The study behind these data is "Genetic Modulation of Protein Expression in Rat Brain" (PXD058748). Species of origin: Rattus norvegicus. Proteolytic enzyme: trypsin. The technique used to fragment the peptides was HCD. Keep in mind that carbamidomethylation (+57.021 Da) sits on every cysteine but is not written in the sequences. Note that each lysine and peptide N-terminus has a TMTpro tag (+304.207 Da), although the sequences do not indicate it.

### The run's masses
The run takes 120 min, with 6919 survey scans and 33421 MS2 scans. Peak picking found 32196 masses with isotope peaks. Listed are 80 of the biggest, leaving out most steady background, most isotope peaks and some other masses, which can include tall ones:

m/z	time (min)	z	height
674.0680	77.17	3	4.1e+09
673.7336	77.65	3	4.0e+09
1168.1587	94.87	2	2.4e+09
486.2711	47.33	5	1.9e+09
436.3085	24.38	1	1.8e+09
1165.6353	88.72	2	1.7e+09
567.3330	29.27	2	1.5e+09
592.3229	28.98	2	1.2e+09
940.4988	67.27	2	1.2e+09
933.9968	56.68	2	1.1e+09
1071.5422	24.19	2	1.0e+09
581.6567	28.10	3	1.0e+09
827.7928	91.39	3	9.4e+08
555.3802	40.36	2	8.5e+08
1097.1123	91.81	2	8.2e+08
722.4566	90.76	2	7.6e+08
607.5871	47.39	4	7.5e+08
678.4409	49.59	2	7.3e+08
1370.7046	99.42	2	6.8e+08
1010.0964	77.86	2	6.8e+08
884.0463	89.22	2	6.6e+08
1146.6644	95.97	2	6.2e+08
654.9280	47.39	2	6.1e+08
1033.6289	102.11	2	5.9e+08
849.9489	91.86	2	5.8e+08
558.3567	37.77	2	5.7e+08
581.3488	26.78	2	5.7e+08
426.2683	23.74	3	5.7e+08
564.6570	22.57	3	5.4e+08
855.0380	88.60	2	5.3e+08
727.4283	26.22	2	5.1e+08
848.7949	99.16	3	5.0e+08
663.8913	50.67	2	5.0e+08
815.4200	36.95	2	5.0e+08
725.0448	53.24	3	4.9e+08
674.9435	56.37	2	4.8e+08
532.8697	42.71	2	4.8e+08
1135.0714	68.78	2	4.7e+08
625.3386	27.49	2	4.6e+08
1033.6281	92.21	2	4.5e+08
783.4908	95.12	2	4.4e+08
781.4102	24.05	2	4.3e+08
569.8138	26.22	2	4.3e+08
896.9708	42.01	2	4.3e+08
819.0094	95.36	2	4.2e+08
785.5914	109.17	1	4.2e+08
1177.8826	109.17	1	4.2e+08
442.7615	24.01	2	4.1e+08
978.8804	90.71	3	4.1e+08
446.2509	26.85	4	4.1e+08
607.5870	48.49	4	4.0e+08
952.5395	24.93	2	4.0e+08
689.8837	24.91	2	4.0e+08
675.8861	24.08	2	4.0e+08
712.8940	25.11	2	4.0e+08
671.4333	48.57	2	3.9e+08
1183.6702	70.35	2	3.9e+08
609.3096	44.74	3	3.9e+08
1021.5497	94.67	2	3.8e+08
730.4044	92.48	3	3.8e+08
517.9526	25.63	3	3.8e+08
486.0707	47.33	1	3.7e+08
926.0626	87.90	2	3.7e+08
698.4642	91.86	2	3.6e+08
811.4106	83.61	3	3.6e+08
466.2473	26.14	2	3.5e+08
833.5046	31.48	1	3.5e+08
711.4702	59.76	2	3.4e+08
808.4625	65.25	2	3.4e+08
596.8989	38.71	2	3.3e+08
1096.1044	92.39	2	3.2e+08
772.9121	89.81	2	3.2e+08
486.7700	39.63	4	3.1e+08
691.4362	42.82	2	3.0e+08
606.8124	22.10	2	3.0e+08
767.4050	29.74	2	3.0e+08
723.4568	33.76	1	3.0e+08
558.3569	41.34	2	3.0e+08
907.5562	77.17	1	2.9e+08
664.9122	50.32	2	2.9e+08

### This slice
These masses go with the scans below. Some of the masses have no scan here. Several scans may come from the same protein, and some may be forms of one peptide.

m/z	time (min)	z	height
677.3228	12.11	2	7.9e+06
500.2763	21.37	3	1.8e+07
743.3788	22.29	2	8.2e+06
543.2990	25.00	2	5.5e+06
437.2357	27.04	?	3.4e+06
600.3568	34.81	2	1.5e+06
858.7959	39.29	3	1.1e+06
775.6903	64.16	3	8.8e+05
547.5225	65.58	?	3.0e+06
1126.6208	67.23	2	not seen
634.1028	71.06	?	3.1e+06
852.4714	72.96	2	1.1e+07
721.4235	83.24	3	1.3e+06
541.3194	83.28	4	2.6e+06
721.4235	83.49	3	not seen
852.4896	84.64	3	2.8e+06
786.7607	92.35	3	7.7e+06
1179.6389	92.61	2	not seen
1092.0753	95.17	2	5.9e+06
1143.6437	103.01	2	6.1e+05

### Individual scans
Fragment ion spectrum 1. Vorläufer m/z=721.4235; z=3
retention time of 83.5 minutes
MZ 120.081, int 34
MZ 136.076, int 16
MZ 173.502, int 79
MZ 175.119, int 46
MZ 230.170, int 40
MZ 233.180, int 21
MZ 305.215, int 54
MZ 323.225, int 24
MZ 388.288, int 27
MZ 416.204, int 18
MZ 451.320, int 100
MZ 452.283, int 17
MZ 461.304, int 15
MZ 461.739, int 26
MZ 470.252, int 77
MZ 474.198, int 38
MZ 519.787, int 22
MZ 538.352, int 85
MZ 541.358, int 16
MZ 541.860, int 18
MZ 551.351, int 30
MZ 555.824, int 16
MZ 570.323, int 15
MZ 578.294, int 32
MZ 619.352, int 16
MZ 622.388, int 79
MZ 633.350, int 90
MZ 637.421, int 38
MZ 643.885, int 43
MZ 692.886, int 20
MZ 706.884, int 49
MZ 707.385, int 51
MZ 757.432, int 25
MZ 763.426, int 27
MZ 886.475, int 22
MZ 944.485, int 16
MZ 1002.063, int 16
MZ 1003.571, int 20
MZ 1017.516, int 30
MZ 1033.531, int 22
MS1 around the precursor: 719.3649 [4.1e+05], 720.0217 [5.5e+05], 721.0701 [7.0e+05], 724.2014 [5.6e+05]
Best candidate: HRPEDVVQFLVSK
Probability: 99%
Alternatives: none found
Assignments:
  120.081 imm. F
  305.215 whole tag
  451.320 y1
  461.739 b5-NH3++
  470.252 b5++
  519.787 b6++
  538.352 y2
  633.350 b8++
  637.421 y3
  706.884 b9++
  707.385 b9++ isotope
  763.426 b10++

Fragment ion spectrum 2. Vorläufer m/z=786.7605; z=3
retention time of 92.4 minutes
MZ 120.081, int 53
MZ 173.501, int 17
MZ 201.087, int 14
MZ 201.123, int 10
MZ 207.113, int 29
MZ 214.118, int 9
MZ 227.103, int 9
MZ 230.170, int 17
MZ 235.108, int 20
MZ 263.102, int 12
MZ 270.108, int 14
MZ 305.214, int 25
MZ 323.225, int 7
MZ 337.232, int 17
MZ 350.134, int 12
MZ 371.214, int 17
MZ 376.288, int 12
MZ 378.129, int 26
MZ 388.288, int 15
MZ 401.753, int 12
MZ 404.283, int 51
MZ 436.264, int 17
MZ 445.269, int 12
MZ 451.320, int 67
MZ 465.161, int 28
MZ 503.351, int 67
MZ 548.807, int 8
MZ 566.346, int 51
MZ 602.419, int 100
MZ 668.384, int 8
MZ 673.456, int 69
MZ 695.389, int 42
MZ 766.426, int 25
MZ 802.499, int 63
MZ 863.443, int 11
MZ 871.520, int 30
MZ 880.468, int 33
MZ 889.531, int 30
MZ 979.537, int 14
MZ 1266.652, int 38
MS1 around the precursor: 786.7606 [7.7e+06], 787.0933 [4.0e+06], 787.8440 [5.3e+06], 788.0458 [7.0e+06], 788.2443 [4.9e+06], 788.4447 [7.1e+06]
Best candidate: VVVAESFDDIVNAEDK
Probability: 99%
Alternatives: none found
Assignments:
  120.081 imm. F
  201.087 internal AE
  207.113 internal SF-CO
  214.118 internal VN
  235.108 internal SF
  263.102 internal FD
  305.214 whole tag
  350.134 internal SFD
  376.288 a1
  378.129 internal FDD
  404.283 b1
  451.320 y1
  465.161 internal SFDD
  503.351 b2
  566.346 y2
  602.419 b3
  673.456 b4
  695.389 y3
  766.426 y4
  802.499 b5
  863.443 y5-NH3
  871.520 b6-H2O
  880.468 y5
  889.531 b6
  979.537 y6
  1266.652 b9

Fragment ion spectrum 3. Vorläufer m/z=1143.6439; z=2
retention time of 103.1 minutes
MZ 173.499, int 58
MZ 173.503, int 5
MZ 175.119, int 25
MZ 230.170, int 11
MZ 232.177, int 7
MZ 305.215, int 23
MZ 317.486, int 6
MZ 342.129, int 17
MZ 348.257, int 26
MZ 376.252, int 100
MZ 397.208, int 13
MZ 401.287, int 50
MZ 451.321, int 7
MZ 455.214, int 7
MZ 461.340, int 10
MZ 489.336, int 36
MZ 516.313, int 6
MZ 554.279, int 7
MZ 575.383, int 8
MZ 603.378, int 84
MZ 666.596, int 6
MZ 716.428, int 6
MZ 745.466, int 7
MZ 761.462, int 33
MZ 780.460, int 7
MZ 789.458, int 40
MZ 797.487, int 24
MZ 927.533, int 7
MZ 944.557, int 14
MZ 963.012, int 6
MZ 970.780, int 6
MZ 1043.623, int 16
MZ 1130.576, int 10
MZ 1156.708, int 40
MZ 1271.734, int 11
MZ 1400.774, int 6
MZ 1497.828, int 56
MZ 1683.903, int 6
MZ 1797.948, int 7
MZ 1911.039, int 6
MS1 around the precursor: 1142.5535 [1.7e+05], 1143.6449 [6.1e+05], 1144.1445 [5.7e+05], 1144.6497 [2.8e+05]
Best candidate: AINWPEDIVFPALDILR
Probability: 99%
Alternatives: none found
Assignments:
  175.119 y1
  305.215 whole tag
  342.129 internal PED
  348.257 a1
  376.252 b1
  397.208 internal PALD
  401.287 y3
  455.214 internal PEDI
  461.340 a2
  489.336 b2
  516.313 y4
  554.279 internal PEDIV
  575.383 a3
  603.378 b3
  761.462 a4
  780.460 y7-NH3
  789.458 b4
  797.487 y7
  927.533 y8-NH3
  944.557 y8
  1043.623 y9
  1130.576 b7
  1156.708 y10
  1271.734 y11
  1400.774 y12
  1497.828 y13
  1683.903 y14
  1797.948 y15
  1911.039 y16

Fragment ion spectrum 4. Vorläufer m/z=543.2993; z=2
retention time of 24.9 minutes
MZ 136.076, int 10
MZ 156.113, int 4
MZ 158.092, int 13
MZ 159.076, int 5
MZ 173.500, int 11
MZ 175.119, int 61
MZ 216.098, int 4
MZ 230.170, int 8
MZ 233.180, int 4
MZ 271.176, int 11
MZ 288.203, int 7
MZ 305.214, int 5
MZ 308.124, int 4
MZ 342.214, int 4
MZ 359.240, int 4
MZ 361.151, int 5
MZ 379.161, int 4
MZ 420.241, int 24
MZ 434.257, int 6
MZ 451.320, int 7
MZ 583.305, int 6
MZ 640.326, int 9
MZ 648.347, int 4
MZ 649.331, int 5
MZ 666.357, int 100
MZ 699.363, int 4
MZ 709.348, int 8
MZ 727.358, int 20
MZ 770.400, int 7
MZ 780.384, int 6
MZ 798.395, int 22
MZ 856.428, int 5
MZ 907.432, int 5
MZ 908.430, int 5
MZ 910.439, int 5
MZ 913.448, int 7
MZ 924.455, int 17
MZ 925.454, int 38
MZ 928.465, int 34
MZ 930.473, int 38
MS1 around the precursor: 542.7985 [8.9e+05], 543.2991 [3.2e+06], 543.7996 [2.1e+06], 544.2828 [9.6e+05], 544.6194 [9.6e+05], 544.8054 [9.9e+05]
Best candidate: DYGSALR
Probability: 99%
Alternatives: none found
Assignments:
  136.076 imm. Y
  158.092 y1-NH3
  159.076 internal SA
  175.119 y1
  216.098 internal GSA
  271.176 y2-NH3
  288.203 y2
  305.214 whole tag
  308.124 internal YGS
  342.214 y3-NH3
  359.240 y3
  379.161 internal YGSA
  420.241 b1
  583.305 b2
  640.326 b3
  648.347 y6-H2O
  649.331 y6-NH3
  666.357 y6
  699.363 a4
  709.348 b4-H2O
  727.358 b4
  770.400 a5
  780.384 b5-H2O
  798.395 b5

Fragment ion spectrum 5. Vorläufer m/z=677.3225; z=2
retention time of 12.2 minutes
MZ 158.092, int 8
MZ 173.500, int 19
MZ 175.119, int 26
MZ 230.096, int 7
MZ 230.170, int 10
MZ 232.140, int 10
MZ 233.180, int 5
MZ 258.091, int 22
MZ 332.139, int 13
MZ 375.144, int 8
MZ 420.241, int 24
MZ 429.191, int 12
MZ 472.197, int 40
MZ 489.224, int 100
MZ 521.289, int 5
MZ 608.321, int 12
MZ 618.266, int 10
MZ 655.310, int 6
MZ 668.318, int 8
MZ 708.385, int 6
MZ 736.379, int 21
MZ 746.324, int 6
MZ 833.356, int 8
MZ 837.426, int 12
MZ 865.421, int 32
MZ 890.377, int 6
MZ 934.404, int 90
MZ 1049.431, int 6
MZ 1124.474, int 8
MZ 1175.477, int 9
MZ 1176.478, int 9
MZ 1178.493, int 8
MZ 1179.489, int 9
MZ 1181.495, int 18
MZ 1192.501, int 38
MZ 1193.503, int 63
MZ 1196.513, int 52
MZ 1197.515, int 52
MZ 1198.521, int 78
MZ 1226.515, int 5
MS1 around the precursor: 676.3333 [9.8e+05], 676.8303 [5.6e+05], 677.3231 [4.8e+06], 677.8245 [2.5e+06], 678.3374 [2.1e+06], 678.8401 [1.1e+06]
Best candidate: DTSQEPCGR
Probability: 99%
Alternatives: none found
Assignments:
  158.092 y1-NH3
  175.119 y1
  230.096 internal PC-CO
  232.140 y2
  258.091 internal PC
  375.144 y3-NH3
  420.241 b1
  472.197 y4-NH3
  489.224 y4
  521.289 b2
  608.321 b3
  618.266 y5
  668.318 parent-H2O++
  708.385 a4
  736.379 b4
  746.324 y6
  833.356 y7
  837.426 a5
  865.421 b5
  934.404 y8

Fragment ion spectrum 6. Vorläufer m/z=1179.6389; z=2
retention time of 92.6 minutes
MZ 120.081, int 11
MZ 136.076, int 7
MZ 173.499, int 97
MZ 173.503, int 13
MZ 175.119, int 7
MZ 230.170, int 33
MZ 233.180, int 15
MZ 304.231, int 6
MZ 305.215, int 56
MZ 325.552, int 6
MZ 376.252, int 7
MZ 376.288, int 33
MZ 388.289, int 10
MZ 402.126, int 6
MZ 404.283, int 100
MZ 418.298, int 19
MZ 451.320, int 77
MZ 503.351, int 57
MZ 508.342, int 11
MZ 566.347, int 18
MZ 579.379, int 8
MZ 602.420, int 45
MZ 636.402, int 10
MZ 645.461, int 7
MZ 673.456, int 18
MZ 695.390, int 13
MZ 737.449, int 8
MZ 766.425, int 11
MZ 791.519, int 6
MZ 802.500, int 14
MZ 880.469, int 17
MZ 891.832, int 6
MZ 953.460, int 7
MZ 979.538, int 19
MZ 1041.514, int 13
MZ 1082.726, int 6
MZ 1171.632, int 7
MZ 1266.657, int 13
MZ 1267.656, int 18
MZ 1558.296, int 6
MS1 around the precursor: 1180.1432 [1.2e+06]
Same neutral mass as scan 2, at another charge and at about the same time. Recurring here: scan 2's b5, b9, y1, y2, y3, y4, y5 and y6.
Best candidate: VVVAESFDDIVNAEDK
Probability: 99%
Alternatives: none found
Assignments:
  120.081 imm. F
  305.215 whole tag
  376.288 a1
  404.283 b1
  451.320 y1
  503.351 b2
  566.347 y2
  602.420 b3
  645.461 a4
  673.456 b4
  695.390 y3
  766.425 y4
  802.500 b5
  880.469 y5
  979.538 y6
  1266.657 b9
  1267.656 b9 isotope

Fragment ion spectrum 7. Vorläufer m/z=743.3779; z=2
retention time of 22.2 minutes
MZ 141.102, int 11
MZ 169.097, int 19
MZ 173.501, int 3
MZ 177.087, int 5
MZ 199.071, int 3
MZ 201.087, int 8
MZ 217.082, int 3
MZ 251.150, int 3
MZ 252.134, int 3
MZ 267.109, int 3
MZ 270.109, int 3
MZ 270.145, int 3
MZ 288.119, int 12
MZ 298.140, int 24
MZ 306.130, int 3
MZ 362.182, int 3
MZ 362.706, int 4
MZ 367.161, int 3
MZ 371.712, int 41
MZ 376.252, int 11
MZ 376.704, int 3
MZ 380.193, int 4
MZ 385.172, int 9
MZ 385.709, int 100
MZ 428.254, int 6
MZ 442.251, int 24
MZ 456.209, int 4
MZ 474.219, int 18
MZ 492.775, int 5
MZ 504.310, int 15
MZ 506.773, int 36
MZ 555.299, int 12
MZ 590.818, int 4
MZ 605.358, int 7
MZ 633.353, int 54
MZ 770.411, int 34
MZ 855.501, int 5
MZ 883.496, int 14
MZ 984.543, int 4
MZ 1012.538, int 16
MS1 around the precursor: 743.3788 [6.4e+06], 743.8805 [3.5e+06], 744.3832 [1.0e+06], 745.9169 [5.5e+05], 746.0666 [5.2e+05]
Best candidate: AQEHLEPAESA
Probability: 99%
Alternatives: none found
Assignments:
  141.102 internal PA-CO
  169.097 internal PA
  177.087 y2
  199.071 internal ES-H2O
  201.087 internal AE
  217.082 internal ES
  251.150 internal HL
  267.109 internal EH
  288.119 y3-H2O
  298.140 internal EPA
  306.130 y3
  362.182 internal EHL-H2O
  376.252 b1
  380.193 internal EHL
  385.172 internal PAES
  442.251 b5++
  456.209 y5-H2O
  474.219 y5
  504.310 b2
  506.773 b6++
  555.299 b7++
  590.818 b8++
  605.358 a3
  633.353 b3
  770.411 b4
  855.501 a5
  883.496 b5
  984.543 a6
  1012.538 b6

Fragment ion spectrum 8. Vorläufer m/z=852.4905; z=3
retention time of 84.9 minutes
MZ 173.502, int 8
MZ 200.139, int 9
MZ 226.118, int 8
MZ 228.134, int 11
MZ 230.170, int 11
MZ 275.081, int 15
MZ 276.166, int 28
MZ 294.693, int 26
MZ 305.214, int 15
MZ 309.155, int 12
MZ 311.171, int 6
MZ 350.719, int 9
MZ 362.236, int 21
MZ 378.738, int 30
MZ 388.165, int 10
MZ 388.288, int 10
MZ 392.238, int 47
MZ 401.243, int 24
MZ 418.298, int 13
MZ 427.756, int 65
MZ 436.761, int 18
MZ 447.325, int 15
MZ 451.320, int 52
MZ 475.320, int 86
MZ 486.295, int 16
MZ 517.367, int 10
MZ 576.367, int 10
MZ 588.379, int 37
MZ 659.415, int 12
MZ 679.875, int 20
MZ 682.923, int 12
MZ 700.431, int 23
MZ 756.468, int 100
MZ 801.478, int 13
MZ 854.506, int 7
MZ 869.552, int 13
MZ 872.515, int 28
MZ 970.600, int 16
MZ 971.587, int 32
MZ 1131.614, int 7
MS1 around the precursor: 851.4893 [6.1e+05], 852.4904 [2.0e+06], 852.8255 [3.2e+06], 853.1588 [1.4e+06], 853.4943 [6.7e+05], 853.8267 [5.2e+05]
Best candidate: GLPQTAVCNLNITLPAHK
Probability: 99%
Alternatives: none found
Assignments:
  200.139 internal NL-CO
  226.118 internal PQ
  228.134 internal NL
  275.081 internal CN
  294.693 y2++
  305.214 whole tag
  362.236 b1
  378.738 y4++
  388.165 internal CNL
  447.325 a2
  451.320 y1
  475.320 b2
  588.379 y2
  659.415 y3
  700.431 b4
  756.468 y4
  801.478 b5
  854.506 b6-H2O
  869.552 y5
  872.515 b6
  970.600 y6
  971.587 b7
  1131.614 b8

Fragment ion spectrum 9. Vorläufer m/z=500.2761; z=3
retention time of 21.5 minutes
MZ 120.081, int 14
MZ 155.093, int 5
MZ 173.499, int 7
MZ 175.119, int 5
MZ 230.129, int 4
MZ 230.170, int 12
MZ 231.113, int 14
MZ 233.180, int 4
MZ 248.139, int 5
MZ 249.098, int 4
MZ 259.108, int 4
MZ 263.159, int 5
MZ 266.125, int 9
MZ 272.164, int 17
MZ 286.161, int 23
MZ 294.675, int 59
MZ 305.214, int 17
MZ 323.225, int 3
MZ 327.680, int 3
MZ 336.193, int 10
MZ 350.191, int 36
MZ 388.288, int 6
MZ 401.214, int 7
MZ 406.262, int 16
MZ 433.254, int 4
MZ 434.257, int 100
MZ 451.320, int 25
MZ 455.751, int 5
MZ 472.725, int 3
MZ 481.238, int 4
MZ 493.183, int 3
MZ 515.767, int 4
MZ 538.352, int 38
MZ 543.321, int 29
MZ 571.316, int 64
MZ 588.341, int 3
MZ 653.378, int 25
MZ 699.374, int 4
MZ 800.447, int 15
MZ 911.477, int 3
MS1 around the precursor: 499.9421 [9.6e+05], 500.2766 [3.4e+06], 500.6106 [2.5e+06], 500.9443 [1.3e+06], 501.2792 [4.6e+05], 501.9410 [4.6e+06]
Best candidate: EHQFDSK
Probability: 99%
Alternatives: none found
Assignments:
  120.081 imm. F
  266.125 internal HQ
  286.161 b2++
  305.214 whole tag
  350.191 b3++
  406.262 a1
  434.257 b1
  451.320 y1
  455.751 y5-H2O++
  472.725 b5-NH3++
  481.238 b5++
  538.352 y2
  543.321 a2
  571.316 b2
  653.378 y3
  699.374 b3
  800.447 y4
  911.477 y5-NH3

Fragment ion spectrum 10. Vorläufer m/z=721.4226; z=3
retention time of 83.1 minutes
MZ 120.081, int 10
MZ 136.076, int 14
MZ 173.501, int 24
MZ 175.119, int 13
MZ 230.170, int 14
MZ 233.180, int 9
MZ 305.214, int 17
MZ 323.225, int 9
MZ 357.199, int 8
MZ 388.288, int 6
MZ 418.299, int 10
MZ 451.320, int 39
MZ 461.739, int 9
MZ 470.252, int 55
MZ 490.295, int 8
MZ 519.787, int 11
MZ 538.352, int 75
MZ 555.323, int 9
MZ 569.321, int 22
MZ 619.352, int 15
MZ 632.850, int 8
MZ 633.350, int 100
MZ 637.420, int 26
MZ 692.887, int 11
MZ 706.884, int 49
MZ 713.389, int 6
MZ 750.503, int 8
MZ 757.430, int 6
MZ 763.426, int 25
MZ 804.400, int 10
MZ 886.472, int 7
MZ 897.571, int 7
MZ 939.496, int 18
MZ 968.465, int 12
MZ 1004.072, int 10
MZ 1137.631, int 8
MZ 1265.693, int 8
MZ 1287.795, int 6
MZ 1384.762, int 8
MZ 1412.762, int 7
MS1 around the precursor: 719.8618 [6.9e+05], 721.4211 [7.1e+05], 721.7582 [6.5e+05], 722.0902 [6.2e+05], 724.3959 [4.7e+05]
The same precursor as scan 1 and at about the same time. The peaks in common include that scan's b5++, b6++, b8++, b9++, b10++, y1, y2 and y3.
Best candidate: HRPEDVVQFLVSK
Probability: 99%
Alternatives: none found
Assignments:
  120.081 imm. F
  305.214 whole tag
  451.320 y1
  461.739 b5-NH3++
  470.252 b5++
  519.787 b6++
  538.352 y2
  569.321 b7++
  633.350 b8++
  637.420 y3
  706.884 b9++
  750.503 y4
  763.426 b10++
  897.571 y5
  939.496 b5
  1137.631 b7
  1265.693 b8
  1384.762 a9
  1412.762 b9

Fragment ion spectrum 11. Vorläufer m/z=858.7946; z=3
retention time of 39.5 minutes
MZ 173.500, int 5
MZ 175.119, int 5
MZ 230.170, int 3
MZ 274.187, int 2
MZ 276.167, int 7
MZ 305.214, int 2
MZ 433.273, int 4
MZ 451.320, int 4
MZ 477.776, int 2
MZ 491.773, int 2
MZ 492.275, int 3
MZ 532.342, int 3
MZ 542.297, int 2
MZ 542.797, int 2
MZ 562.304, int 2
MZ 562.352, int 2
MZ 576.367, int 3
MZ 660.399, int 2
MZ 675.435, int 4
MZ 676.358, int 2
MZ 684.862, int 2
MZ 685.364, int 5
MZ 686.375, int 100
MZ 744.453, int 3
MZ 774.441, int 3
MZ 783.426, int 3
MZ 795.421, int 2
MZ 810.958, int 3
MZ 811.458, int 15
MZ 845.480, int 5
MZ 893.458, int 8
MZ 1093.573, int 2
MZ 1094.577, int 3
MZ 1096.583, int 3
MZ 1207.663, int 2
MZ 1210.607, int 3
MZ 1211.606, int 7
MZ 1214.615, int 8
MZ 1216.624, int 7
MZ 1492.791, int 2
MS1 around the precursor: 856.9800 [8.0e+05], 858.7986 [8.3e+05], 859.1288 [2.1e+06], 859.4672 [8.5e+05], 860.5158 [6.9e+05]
Best candidate: QVQNAHTGLDLTVPQHQEVR
Probability: 99%
Alternatives: none found
Assignments:
  175.119 y1
  274.187 y2
  305.214 whole tag
  433.273 b1
  491.773 b6++
  532.342 b2
  542.297 b7++
  542.797 b7++ isotope
  660.399 b3
  684.862 b10++
  774.441 b4
  845.480 b5
  893.458 y7
  1093.573 y9

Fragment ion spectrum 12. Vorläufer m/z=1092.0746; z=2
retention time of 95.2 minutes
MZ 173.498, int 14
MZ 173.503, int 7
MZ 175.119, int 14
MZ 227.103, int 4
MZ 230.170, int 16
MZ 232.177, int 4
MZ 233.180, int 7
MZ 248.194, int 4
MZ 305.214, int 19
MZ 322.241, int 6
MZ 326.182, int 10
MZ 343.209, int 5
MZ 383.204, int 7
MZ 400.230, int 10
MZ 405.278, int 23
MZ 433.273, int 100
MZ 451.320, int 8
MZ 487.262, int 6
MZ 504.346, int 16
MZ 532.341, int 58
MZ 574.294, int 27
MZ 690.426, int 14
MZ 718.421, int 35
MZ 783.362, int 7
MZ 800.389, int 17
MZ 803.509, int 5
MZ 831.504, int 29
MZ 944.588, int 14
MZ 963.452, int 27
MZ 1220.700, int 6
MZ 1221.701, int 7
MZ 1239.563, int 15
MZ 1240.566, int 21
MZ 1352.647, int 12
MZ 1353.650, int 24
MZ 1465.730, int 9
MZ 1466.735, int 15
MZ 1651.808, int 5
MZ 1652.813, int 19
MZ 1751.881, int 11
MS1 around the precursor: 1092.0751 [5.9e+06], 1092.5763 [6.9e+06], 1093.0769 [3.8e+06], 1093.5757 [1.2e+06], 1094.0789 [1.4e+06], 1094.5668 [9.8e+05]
Best candidate: QVWLLFEYPESSGPAR
Probability: 99%
Alternatives: none found
Assignments:
  175.119 y1
  227.103 internal PE
  305.214 whole tag
  326.182 y3-NH3
  343.209 y3
  383.204 y4-NH3
  400.230 y4
  405.278 a1
  433.273 b1
  487.262 y5
  504.346 a2
  532.341 b2
  574.294 y6
  690.426 a3
  718.421 b3
  783.362 y8-NH3
  800.389 y8
  803.509 a4
  831.504 b4
  944.588 b5
  963.452 y9
  1220.700 b7
  1221.701 b7 isotope
  1239.563 y11
  1240.566 y11 isotope
  1352.647 y12
  1465.730 y13
  1466.735 y13 isotope
  1651.808 y14

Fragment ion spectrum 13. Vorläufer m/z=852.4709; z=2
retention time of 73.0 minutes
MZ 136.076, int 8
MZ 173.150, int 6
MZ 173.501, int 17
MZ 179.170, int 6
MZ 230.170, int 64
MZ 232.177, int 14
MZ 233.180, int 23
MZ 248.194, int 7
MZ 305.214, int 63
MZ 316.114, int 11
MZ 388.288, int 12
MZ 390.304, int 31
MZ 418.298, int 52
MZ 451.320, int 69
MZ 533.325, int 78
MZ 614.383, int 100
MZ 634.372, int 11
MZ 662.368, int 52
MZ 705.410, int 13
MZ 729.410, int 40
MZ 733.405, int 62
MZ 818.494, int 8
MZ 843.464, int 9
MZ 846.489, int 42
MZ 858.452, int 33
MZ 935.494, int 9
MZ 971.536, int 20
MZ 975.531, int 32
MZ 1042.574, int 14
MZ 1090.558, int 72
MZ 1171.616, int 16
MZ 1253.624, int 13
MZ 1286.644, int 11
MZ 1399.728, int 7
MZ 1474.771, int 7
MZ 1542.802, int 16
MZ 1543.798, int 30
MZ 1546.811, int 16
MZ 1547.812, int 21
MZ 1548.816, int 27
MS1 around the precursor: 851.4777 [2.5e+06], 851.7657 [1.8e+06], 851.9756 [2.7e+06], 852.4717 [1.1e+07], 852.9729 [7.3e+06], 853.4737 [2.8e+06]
Best candidate: LDEALEDYK
Probability: 99%
Alternatives: none found
Assignments:
  136.076 imm. Y
  305.214 whole tag
  316.114 internal DEA
  390.304 a1
  418.298 b1
  451.320 y1
  533.325 b2
  614.383 y2
  634.372 a3
  662.368 b3
  705.410 a4
  729.410 y3
  733.405 b4
  818.494 a5
  843.464 parent-H2O++
  846.489 b5
  858.452 y4
  971.536 y5
  975.531 b6
  1042.574 y6
  1090.558 b7
  1171.616 y7
  1253.624 b8
  1286.644 y8

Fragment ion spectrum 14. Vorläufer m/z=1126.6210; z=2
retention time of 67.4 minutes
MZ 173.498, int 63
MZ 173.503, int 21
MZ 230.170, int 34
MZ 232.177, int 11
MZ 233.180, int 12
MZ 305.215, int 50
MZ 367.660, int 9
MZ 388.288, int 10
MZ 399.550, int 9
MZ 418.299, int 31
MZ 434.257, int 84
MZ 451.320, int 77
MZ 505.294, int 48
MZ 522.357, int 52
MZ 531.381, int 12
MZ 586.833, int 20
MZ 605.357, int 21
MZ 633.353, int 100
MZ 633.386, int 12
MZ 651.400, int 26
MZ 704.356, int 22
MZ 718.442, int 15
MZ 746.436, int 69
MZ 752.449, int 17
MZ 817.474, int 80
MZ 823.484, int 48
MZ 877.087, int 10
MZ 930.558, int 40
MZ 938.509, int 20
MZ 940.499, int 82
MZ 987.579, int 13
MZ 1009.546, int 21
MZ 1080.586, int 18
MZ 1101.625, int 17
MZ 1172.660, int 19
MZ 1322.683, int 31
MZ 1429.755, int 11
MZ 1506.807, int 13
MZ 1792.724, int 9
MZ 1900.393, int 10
Best candidate: EAQLALGNAAADATEAK
Probability: 99%
Alternatives: none found
Assignments:
  305.215 whole tag
  434.257 b1
  451.320 y1
  505.294 b2
  522.357 y2
  605.357 a3
  633.353 b3
  633.386 y3-H2O
  651.400 y3
  718.442 a4
  746.436 b4
  752.449 y4
  817.474 b5
  823.484 y5
  930.558 b6
  938.509 y6
  987.579 b7
  1009.546 y7
  1080.586 y8
  1101.625 b8
  1172.660 b9
  1322.683 y11
  1429.755 b12
  1506.807 y13

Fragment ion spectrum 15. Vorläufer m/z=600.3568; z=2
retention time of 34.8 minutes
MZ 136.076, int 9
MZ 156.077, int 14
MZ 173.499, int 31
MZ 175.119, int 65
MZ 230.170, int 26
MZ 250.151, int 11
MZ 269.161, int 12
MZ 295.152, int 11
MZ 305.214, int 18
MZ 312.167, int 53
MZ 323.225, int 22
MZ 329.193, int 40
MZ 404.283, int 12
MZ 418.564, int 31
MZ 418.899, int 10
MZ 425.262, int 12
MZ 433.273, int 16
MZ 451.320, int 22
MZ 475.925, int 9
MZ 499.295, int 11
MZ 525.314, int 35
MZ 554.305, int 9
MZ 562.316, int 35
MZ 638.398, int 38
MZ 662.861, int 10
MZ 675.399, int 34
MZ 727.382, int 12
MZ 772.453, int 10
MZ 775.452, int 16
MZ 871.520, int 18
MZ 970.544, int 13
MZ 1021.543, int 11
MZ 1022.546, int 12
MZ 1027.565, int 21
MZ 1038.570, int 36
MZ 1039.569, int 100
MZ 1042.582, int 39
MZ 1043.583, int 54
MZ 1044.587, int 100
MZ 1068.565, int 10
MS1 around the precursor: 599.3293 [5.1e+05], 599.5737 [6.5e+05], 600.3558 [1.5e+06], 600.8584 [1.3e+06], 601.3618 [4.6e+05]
Best candidate: VIEELHR
Probability: 90%
Alternatives: none found
Assignments:
  175.119 y1
  295.152 y2-NH3
  305.214 whole tag
  404.283 b1
  425.262 y3
  554.305 y4
  775.452 b4

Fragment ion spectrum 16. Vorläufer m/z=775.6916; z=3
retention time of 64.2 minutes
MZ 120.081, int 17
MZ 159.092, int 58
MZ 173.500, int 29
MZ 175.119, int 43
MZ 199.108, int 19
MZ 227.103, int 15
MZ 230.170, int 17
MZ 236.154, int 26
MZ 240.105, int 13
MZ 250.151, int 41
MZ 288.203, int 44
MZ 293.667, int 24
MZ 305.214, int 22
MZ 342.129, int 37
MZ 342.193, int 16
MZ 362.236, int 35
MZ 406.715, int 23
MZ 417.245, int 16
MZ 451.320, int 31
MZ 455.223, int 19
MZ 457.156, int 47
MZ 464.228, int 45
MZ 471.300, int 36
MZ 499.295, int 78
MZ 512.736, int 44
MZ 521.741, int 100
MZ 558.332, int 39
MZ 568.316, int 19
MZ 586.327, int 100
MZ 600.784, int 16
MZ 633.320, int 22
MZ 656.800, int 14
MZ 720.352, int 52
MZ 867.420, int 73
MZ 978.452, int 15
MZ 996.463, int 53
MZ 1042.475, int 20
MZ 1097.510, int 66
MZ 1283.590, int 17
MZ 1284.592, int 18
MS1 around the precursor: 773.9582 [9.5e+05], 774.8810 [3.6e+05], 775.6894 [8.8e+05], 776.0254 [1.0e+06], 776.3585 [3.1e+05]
Best candidate: GHSPEDDWTEFSSEEIR
Probability: 99%
Alternatives: none found
Assignments:
  120.081 imm. F
  159.092 imm. W
  175.119 y1
  199.108 internal PE-CO
  227.103 internal PE
  250.151 b2++
  288.203 y2
  293.667 b3++
  305.214 whole tag
  342.129 internal PED
  342.193 b4++
  362.236 b1
  406.715 b5++
  417.245 y3
  455.223 b6-H2O++
  457.156 internal PEDD
  464.228 b6++
  471.300 a2
  499.295 b2
  512.736 b7-H2O++
  521.741 b7++
  558.332 a3
  568.316 b3-H2O
  586.327 b3
  633.320 y5
  720.352 y6
  867.420 y7
  978.452 y8-H2O
  996.463 y8
  1042.475 b7
  1097.510 y9
  1283.590 y10
  1284.592 y10 isotope

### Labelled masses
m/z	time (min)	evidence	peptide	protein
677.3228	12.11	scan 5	DTSQEPCGR	Ank3
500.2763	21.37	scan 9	EHQFDSK	Ank3
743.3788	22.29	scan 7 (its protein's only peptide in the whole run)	AQEHLEPAESA	Coq3 (rests on one peptide)
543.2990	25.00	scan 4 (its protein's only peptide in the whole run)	DYGSALR	Ttyh1 (rests on one peptide)
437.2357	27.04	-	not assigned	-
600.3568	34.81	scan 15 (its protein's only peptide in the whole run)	VIEELHR	Phactr3 (rests on one peptide)
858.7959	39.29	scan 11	QVQNAHTGLDLTVPQHQEVR	HCLS1-binding protein 3 (A6HAL7)
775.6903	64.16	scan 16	GHSPEDDWTEFSSEEIR	Ank3
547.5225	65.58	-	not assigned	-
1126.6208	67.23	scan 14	EAQLALGNAAADATEAK	Lamc1
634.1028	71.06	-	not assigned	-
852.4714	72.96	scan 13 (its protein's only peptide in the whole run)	LDEALEDYK	Ttc1 (rests on one peptide)
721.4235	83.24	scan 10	HRPEDVVQFLVSK	HCLS1-binding protein 3 (A6HAL7)
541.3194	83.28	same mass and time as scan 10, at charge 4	HRPEDVVQFLVSK	HCLS1-binding protein 3 (A6HAL7)
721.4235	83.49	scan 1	HRPEDVVQFLVSK	HCLS1-binding protein 3 (A6HAL7)
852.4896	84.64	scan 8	GLPQTAVCNLNITLPAHK	Ank3
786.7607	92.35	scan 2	VVVAESFDDIVNAEDK	Pdia3
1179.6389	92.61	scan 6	VVVAESFDDIVNAEDK	Pdia3
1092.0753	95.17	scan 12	QVWLLFEYPESSGPAR	Kcna3 (or a close relative)
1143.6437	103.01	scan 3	AINWPEDIVFPALDILR	Plaa

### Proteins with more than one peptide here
- Scans 1, 10 and 11: 2 peptides of HCLS1-binding protein 3 (RGD1311331_predicted, A6HAL7). These scans cover residues 12-31 and 57-69 of its 395 residues.
- Scans 5, 8, 9 and 16: 4 peptides of Ankyrin-3 (Ank3, O70511). These scans cover residues 1098-1104, 1411-1419, 1431-1448 and 1982-1998 of its 2622 residues.